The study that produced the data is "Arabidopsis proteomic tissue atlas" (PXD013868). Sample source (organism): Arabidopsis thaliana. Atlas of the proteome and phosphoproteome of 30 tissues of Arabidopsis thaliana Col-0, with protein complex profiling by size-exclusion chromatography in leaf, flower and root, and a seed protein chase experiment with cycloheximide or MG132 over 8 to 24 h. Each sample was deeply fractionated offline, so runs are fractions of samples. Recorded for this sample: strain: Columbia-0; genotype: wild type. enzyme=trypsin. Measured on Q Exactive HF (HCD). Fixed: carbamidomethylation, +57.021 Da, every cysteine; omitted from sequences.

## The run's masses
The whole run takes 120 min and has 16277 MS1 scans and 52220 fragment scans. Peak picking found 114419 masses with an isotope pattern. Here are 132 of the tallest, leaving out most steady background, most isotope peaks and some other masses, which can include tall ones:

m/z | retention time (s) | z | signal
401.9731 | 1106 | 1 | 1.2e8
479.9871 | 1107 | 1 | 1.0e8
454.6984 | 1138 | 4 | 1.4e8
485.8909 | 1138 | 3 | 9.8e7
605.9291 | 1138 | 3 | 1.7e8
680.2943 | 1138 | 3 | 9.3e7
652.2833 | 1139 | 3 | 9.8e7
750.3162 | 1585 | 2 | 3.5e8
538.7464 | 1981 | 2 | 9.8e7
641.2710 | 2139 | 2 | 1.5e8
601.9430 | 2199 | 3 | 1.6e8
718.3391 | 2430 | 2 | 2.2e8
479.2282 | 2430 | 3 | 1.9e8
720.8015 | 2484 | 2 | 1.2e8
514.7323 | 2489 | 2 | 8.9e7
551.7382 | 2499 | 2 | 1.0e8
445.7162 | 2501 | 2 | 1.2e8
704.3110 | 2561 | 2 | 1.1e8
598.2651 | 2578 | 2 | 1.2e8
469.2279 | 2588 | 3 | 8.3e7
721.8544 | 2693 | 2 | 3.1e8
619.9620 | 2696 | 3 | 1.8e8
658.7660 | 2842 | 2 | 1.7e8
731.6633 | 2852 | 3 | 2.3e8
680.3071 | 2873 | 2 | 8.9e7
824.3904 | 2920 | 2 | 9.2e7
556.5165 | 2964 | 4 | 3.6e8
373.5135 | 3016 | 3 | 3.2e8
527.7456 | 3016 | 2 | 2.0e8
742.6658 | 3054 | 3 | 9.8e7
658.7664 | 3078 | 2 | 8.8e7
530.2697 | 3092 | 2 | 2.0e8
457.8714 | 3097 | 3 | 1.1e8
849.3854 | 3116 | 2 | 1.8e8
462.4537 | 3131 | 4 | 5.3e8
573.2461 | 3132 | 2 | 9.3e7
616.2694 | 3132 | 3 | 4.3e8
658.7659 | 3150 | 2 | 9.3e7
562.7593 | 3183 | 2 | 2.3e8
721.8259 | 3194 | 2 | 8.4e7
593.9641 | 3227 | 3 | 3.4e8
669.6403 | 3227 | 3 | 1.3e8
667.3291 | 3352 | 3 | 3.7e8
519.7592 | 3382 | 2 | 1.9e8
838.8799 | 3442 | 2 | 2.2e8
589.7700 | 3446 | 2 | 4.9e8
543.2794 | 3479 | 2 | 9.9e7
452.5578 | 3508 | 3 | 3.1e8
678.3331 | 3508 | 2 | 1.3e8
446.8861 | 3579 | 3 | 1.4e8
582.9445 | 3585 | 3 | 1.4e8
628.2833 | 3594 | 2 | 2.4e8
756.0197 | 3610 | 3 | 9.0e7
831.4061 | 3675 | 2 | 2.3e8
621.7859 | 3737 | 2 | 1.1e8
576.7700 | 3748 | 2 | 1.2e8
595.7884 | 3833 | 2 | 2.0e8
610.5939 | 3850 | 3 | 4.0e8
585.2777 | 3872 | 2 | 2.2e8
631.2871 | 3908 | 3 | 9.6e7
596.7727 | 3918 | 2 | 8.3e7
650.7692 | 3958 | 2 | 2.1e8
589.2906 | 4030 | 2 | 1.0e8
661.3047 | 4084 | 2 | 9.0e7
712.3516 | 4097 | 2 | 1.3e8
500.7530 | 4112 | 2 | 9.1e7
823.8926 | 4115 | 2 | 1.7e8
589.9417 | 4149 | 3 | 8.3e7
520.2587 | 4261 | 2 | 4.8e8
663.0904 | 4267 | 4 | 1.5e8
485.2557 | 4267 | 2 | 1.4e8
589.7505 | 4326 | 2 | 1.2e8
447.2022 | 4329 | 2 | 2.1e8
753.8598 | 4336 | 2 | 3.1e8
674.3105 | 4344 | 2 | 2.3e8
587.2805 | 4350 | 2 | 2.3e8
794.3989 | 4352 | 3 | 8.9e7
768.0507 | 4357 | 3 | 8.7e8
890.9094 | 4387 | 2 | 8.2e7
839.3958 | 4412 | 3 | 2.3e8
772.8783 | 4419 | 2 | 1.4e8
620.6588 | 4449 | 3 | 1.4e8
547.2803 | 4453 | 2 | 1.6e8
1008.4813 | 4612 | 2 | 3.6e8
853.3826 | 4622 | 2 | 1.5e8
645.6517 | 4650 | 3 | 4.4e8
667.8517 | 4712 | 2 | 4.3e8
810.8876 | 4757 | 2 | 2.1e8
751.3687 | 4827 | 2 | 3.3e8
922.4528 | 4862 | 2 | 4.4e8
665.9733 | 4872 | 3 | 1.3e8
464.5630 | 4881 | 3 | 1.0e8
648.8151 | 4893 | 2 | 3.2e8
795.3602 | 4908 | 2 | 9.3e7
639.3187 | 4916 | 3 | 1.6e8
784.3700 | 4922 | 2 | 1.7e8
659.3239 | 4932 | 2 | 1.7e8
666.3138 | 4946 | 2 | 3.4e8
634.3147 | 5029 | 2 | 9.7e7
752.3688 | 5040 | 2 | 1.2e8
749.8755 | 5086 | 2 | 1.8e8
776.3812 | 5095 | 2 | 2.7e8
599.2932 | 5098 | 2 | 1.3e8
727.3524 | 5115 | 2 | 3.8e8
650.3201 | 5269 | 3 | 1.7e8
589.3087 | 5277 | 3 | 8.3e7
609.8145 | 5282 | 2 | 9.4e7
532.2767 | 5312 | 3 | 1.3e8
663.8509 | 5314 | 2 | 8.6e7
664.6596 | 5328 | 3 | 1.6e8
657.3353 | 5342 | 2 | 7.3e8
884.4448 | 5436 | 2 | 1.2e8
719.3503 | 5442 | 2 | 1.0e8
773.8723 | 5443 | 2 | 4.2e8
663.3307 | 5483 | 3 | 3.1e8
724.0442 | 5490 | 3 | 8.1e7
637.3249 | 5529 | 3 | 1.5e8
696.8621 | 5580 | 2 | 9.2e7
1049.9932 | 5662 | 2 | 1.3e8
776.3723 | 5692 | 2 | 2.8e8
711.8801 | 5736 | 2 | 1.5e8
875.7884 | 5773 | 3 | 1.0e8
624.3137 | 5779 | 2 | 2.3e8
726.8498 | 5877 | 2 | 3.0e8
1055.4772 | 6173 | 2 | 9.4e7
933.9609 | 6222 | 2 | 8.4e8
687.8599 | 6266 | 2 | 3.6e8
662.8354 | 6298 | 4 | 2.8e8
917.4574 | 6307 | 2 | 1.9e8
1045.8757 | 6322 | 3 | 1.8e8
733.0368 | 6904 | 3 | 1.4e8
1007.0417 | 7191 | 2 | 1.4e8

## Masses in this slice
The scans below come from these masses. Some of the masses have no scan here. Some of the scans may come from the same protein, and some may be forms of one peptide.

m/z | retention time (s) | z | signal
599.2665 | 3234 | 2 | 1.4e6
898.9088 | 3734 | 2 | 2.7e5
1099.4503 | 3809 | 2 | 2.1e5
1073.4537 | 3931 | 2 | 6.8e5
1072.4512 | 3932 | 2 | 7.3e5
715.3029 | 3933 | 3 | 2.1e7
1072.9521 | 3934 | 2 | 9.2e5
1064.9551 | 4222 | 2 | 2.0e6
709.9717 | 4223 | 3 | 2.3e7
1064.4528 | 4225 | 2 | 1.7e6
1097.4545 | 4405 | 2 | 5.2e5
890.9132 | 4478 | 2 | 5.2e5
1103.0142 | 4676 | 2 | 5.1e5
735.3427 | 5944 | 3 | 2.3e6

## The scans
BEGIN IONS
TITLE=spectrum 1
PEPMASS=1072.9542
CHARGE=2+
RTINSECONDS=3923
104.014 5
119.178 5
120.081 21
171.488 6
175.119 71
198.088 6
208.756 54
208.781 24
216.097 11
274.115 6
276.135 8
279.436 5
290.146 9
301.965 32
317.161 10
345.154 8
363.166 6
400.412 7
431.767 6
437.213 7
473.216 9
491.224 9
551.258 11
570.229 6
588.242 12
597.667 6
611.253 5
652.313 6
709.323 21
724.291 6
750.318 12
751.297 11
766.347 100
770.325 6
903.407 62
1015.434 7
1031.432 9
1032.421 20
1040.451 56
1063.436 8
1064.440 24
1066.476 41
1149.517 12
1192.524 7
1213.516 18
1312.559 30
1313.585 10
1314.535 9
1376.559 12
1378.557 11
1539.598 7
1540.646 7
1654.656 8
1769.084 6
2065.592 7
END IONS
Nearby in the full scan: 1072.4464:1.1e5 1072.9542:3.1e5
Top hit: GGTFQNYYM(ox)YHGGTNFDR picked at isotope +1
Reliability: 0.99
Marked peaks:
- immonium F, 120.081
- y1, 175.119
- b3-H2O, 198.088
- b3, 216.097
- internal FQ, 276.135
- y2, 290.146
- b4-H2O, 345.154
- b4, 363.166
- y3, 437.213
- b5-H2O, 473.216
- b5, 491.224
- y4, 551.258
- b6-NH3, 588.242
- y5, 652.313
- y6, 709.323
- b7-H2O, 750.318
- b7-NH3, 751.297
- y7, 766.347
- y12^2+, 770.325
- y8, 903.407
- y16^2+, 1015.434
- p-CH4SO^2+, 1040.451
- p-H2O^2+, 1063.436
- y9, 1066.476
- y10, 1213.516
- y11, 1376.559
- b11, 1378.557

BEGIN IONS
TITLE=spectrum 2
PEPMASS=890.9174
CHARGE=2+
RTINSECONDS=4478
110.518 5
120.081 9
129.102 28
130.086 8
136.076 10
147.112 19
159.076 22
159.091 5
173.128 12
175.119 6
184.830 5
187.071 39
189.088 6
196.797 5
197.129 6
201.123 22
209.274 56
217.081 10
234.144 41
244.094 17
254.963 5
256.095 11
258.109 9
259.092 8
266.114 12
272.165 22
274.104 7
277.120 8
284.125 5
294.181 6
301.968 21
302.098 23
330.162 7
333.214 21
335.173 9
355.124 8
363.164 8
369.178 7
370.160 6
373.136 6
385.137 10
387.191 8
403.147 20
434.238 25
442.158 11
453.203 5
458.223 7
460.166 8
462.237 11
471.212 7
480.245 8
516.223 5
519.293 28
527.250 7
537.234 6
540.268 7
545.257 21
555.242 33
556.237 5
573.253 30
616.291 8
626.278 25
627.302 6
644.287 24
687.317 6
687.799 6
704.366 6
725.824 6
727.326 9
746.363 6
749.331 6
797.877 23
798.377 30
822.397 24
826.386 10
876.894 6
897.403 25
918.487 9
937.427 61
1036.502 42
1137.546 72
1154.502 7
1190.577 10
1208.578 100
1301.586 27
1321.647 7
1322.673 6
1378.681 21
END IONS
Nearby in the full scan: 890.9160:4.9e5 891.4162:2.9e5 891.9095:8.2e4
Top hit: GEDTGLATVDSSEWVSK
Reliability: 0.99
Marked peaks:
- y1-H2O, 129.102
- y1-NH3, 130.086
- y1, 147.112
- a2, 159.076
- immonium W, 159.091
- internal TV-CO, 173.128
- b2, 187.071
- internal DT-CO, 189.088
- internal TV, 201.123
- internal DT, 217.081
- y2, 234.144
- a3, 274.104
- b3, 302.098
- y3, 333.214
- b4-H2O, 385.137
- b4, 403.147
- b5-H2O, 442.158
- b5, 460.166
- y4, 519.293
- a6, 545.257
- b6-H2O, 555.242
- b6, 573.253
- a7, 616.291
- b7-H2O, 626.278
- b7, 644.287
- b8-H2O, 727.326
- y15^2+, 797.877
- y15^2+ 13C, 798.377
- y7, 822.397
- b9-H2O, 826.386
- y8, 937.427
- y9, 1036.502
- y10, 1137.546
- y11-H2O, 1190.577
- y11, 1208.578
- y12, 1321.647
- y13, 1378.681

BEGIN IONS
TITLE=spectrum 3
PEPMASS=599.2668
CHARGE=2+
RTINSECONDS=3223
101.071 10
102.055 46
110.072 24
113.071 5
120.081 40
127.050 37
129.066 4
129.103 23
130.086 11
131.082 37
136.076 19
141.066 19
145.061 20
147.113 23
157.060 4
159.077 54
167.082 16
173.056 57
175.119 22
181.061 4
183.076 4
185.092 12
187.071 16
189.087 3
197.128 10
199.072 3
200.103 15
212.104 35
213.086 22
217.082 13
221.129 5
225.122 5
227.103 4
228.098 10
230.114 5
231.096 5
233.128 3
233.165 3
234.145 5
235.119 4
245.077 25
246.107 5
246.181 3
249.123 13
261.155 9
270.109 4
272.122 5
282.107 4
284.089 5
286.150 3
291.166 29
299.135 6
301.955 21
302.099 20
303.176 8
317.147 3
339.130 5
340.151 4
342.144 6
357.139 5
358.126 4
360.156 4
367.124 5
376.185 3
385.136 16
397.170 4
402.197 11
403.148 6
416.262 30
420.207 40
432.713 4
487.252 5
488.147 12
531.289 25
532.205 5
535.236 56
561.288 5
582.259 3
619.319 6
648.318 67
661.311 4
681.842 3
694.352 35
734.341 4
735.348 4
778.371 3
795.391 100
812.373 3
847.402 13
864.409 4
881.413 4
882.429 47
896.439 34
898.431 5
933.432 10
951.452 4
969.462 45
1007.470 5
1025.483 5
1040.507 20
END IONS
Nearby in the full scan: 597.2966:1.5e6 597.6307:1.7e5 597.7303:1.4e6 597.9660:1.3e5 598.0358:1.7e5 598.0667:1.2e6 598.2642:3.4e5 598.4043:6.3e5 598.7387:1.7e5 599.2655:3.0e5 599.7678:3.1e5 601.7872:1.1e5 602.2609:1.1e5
Top hit: GDETFLDEGSK
Reliability: 0.99
Marked peaks:
- immonium E, 102.055
- immonium F, 120.081
- y1-H2O, 129.103
- y1-NH3, 130.086
- a2, 145.061
- y1, 147.113
- b2, 173.056
- y2, 234.145
- b3-H2O, 284.089
- y3, 291.166
- b3, 302.099
- internal FLD, 376.185
- b4-H2O, 385.136
- y4-H2O, 402.197
- b4, 403.148
- y4, 420.207
- b5-H2O, 532.205
- y5, 535.236
- y6, 648.318
- y7-NH3, 778.371
- y7, 795.391
- y8, 896.439
- y9-H2O, 1007.470
- y9, 1025.483

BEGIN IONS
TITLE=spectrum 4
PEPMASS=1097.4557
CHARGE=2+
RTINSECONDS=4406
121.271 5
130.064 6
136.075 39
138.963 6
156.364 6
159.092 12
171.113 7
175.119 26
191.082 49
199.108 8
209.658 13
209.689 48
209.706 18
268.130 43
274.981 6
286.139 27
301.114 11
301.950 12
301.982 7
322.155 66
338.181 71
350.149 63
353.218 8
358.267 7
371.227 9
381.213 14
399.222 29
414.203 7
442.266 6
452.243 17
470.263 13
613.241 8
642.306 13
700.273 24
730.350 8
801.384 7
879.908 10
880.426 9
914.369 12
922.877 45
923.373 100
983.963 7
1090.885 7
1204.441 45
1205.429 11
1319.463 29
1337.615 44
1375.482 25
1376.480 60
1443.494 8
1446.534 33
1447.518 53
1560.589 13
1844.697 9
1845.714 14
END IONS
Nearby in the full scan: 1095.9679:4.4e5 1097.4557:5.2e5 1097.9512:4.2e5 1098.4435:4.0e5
Top hit: YWPTSIAGNGGCTESCDYR
Reliability: 0.90
Marked peaks:
- immonium Y, 136.075
- immonium W, 159.092
- y1, 175.119
- internal PTS-H2O, 268.130
- internal PTS, 286.139
- a2, 322.155
- y2, 338.181
- b2, 350.149
- internal PTSI, 399.222
- internal PTSIA, 470.263
- y4, 613.241
- y5, 700.273
- b6-H2O, 730.350
- b7-H2O, 801.384
- y17-NH3^2+, 914.369
- y17^2+, 922.877
- y10, 1204.441
- y12, 1375.482
- y13, 1446.534

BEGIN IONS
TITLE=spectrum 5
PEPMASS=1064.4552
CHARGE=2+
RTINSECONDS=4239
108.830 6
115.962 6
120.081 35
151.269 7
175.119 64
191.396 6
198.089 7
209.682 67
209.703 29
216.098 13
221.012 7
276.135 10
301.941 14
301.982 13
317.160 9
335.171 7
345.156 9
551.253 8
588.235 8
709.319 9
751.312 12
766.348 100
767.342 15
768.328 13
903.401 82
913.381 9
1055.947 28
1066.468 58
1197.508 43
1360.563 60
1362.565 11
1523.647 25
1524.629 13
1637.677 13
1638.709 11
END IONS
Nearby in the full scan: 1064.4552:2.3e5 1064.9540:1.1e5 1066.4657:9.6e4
Top hit: GGTFQNYYMYHGGTNFDR
Reliability: 0.99
Marked peaks:
- immonium F, 120.081
- y1, 175.119
- b3-H2O, 198.089
- b3, 216.098
- internal FQ, 276.135
- b4-H2O, 345.156
- y4, 551.253
- b6-NH3, 588.235
- y6, 709.319
- b7-NH3, 751.312
- y7, 766.348
- b7, 768.328
- y8, 903.401
- b8-H2O, 913.381
- p-NH3^2+, 1055.947
- y9, 1066.468
- y10, 1197.508
- y11, 1360.563
- b11, 1362.565
- y12, 1523.647
- y13, 1637.677

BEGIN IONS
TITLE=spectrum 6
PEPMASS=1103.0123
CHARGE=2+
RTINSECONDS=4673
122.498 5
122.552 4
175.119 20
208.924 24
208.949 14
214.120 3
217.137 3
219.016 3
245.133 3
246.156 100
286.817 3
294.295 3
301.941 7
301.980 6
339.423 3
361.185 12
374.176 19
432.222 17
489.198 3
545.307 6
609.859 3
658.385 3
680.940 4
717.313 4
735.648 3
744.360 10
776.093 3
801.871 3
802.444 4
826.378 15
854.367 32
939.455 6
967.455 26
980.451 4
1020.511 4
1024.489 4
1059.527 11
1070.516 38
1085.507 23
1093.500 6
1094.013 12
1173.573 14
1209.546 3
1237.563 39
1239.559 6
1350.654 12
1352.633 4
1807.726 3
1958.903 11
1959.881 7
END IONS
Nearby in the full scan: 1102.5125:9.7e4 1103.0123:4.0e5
Top hit: IMEIDDHIGCAM(ox)SGLIADAR picked at isotope +1
Reliability: 0.99
Marked peaks:
- y1, 175.119
- a2, 217.137
- b2, 245.133
- y2, 246.156
- y3, 361.185
- b3, 374.176
- y4, 432.222
- y5, 545.307
- y6, 658.385
- b6, 717.313
- y14^2+, 744.360
- y15^2+, 801.871
- y8, 802.444
- a7, 826.378
- b7, 854.367
- b8, 967.455
- y18^2+, 980.451
- y10, 1020.511
- b9, 1024.489
- p-CH4SO^2+, 1070.516
- p-H2O^2+, 1093.500
- p-NH3^2+, 1094.013
- y12-CH4SO, 1173.573
- y12, 1237.563
- y13, 1350.654
- b18, 1958.903
- y18, 1959.881

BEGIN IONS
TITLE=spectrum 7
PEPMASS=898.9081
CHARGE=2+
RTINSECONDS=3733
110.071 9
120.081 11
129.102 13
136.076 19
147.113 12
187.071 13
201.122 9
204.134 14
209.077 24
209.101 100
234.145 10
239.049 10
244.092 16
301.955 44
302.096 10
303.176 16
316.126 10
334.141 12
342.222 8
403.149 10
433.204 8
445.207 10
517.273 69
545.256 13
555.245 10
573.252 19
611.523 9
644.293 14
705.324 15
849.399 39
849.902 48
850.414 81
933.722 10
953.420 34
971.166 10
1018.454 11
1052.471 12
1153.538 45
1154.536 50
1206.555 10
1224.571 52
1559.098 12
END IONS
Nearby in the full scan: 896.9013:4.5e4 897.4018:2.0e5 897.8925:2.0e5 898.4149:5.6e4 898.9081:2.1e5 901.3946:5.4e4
Compared with scan 2, this peptide measures about 15.98 Da heavier. Shared peaks include that scan's b2, b3, b4, b6, b7, y1 and y2. Moved by the same mass: that scan's y8 to 953.420, y9 to 1052.471, y10 to 1153.538, y11 to 1224.571.
Top hit: GEDTGLATVDSSEW(ox)VSK
Reliability: 0.70
Marked peaks:
- y1-H2O, 129.102
- y1, 147.113
- b2, 187.071
- y2, 234.145
- b3, 302.096
- b4, 403.149
- y4-H2O, 517.273
- a6, 545.256
- b6-H2O, 555.245
- b6, 573.252
- b7, 644.293
- y8, 953.420
- y9, 1052.471
- y10, 1153.538
- y10 13C, 1154.536
- y11-H2O, 1206.555
- y11, 1224.571

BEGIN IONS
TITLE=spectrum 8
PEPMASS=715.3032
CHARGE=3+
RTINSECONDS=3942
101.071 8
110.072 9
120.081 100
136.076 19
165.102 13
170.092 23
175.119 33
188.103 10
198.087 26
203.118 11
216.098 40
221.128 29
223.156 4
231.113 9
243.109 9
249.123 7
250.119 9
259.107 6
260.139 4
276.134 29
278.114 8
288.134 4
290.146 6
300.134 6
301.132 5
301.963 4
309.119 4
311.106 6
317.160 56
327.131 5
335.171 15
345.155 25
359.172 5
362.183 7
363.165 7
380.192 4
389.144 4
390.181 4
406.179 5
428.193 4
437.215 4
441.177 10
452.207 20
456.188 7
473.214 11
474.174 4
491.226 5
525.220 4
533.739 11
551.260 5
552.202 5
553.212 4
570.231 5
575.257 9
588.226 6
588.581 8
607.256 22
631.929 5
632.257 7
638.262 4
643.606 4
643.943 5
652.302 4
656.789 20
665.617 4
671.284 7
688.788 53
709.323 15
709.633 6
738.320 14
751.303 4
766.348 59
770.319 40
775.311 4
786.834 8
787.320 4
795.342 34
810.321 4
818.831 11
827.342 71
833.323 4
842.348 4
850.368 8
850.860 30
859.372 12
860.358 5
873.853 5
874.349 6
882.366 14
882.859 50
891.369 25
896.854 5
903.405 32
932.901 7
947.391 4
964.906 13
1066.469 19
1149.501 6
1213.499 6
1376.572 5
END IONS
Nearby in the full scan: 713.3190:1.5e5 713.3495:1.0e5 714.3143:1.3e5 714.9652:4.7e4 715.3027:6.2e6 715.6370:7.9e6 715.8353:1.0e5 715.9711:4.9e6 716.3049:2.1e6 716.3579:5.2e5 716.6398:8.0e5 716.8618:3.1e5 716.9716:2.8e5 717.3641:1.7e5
Against scan 5, this peptide measures about 15.99 Da heavier. Recurring here: scan 5's b3, y1, y4, y6, y7, y8 and y9. Moved by the same mass: scan 5's y10 to 1213.499, y11 to 1376.572.
Top hit: GGTFQNYYM(ox)YHGGTNFDR
Reliability: 0.99
Marked peaks:
- immonium Q, 101.071
- immonium H, 110.072
- immonium F, 120.081
- immonium Y, 136.076
- y1, 175.119
- a3, 188.103
- b3-H2O, 198.087
- b3, 216.098
- internal TF-CO, 221.128
- internal TF-H2O, 231.113
- internal QN, 243.109
- internal TF, 249.123
- internal NY-CO, 250.119
- y4^2+, 276.134
- internal NY, 278.114
- y2, 290.146
- internal YH, 301.132
- internal YM(ox), 311.106
- internal YY, 327.131
- a4, 335.171
- b4-H2O, 345.155
- b4, 363.165
- y3, 437.215
- internal NYY, 441.177
- y8^2+, 452.207
- b5-H2O, 473.214
- b5, 491.226
- y9-NH3^2+, 525.220
- y9^2+, 533.739
- y4, 551.260
- y10-CH4SO^2+, 575.257
- y10^2+, 607.256
- y15^3+, 643.606
- y15^3+ 13C, 643.943
- y5, 652.302
- y11-CH4SO^2+, 656.789
- y11^2+, 688.788
- y6, 709.323
- p-NH3^3+, 709.633
- y12-CH4SO^2+, 738.320
- b7-NH3, 751.303
- y7, 766.348
- y12^2+, 770.319
- y13-CH4SO^2+, 795.342
- y13-NH3^2+, 818.831
- y13^2+, 827.342
- y14-CH4SO^2+, 859.372
- y14-H2O^2+, 882.366
- y14-NH3^2+, 882.859
- y14^2+, 891.369
- y8, 903.405
- y15-CH4SO^2+, 932.901
- y15^2+, 964.906
- y9, 1066.469
- y10-CH4SO, 1149.501
- y10, 1213.499
- y11, 1376.572

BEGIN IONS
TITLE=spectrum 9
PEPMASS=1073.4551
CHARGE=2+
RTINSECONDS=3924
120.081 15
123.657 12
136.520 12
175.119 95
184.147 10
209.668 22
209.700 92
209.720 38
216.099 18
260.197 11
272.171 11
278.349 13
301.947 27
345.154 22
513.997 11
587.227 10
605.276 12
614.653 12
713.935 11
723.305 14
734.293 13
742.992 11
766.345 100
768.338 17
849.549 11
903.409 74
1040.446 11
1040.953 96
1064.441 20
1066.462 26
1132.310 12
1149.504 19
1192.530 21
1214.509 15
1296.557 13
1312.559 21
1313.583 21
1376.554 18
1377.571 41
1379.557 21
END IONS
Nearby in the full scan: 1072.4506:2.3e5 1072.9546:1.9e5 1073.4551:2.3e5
Top hit: GGTFQNYYM(ox)YHGGTNFDR picked at isotope +2
Reliability: 0.90
Marked peaks:
- immonium F, 120.081
- y1, 175.119
- b3, 216.099
- b4-H2O, 345.154
- b6, 605.276
- y7, 766.345
- b7, 768.338
- y8, 903.409
- p-CH4SO^2+, 1040.446
- p-CH4SO^2+ 13C, 1040.953
- y9, 1066.462
- y10-CH4SO, 1149.504
- y11, 1376.554

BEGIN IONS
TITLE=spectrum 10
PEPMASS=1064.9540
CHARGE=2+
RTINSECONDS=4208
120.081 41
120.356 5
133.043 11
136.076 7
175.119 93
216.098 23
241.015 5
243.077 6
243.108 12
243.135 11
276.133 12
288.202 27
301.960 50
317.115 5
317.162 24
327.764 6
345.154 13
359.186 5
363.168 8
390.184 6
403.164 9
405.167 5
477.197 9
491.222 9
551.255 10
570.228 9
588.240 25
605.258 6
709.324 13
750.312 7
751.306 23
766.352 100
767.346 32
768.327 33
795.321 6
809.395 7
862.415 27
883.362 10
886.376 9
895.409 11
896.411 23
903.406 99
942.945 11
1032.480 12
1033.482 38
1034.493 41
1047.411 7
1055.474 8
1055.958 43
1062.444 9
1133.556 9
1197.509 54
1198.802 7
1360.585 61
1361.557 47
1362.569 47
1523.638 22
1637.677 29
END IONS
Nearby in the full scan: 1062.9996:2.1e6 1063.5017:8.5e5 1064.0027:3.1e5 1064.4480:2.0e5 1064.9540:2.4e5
Top hit: GGTFQNYYMYHGGTNFDR picked at isotope +1
Reliability: 0.99
Marked peaks:
- immonium F, 120.081
- immonium Y, 136.076
- y1, 175.119
- b3, 216.098
- internal QN, 243.108
- internal FQ, 276.133
- b4-H2O, 345.154
- b4, 363.168
- b5, 491.222
- y4, 551.255
- b6-NH3, 588.240
- b6, 605.258
- y6, 709.324
- b7-H2O, 750.312
- b7-NH3, 751.306
- y7, 766.352
- b7, 768.327
- y14^2+, 883.362
- y8-NH3, 886.376
- y8, 903.406
- p-NH3^2+, 1055.958
- b9, 1062.444
- y10, 1197.509
- y11, 1360.585
- b11, 1362.569
- y12, 1523.638
- y13, 1637.677

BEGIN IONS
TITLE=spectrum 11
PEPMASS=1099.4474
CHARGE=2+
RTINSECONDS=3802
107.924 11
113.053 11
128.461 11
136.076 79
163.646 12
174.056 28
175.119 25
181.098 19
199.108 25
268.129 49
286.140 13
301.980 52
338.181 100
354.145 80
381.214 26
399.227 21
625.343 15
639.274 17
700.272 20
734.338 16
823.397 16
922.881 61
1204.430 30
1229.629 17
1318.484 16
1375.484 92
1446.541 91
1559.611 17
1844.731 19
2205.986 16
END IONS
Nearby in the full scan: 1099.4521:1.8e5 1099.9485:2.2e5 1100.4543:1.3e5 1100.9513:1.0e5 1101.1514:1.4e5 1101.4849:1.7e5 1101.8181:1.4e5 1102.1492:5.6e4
Against scan 4, this peptide measures about 3.98 Da heavier. Recurring here: that scan's y1, y2, y5, y10, y12, y13 and y17^2+.
Top hit: YW(kyn)PTSIAGNGGCTESCDYR
Reliability: 0.90
Marked peaks:
- immonium Y, 136.076
- y1, 175.119
- internal PT-H2O, 181.098
- internal PT, 199.108
- internal PTS-H2O, 268.129
- internal PTS, 286.140
- y2, 338.181
- b2, 354.145
- b5, 639.274
- y5, 700.272
- b6-H2O, 734.338
- b7, 823.397
- y17^2+, 922.881
- y10, 1204.430
- y11, 1318.484
- y12, 1375.484
- y13, 1446.541
- y14, 1559.611
- y17, 1844.731

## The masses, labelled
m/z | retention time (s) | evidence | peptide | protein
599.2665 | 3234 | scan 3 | GDETFLDEGSK | BGAL8
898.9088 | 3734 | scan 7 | GEDTGLATVDSSEW(ox)VSK (uncertain) | BGAL8, if the peptide is right
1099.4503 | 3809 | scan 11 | YW(kyn)PTSIAGNGGCTESCDYR | BGAL8
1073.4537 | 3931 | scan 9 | GGTFQNYYM(ox)YHGGTNFDR picked at isotope +2 | BGAL8
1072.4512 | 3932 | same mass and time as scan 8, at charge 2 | GGTFQNYYM(ox)YHGGTNFDR | BGAL8
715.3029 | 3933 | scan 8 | GGTFQNYYM(ox)YHGGTNFDR | BGAL8
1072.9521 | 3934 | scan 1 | GGTFQNYYM(ox)YHGGTNFDR picked at isotope +1 | BGAL8
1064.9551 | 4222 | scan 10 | GGTFQNYYMYHGGTNFDR picked at isotope +1 | BGAL8
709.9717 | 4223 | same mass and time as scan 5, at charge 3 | GGTFQNYYMYHGGTNFDR | BGAL8
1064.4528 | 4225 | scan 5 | GGTFQNYYMYHGGTNFDR | BGAL8
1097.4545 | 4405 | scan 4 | YWPTSIAGNGGCTESCDYR | BGAL8
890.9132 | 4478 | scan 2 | GEDTGLATVDSSEWVSK | BGAL8
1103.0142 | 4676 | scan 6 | IMEIDDHIGCAM(ox)SGLIADAR picked at isotope +1 | PAE1 (or a close relative)
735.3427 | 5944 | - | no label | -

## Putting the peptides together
- Scans 1, 2, 3, 4, 5, 8, 9, 10 and 11: 4 peptides of Beta-galactosidase 8 (BGAL8, Q9SCV4). These scans cover residues 289-306, 494-504, 602-618 and 665-683 of its 852 residues. Scan 7 may belong here too.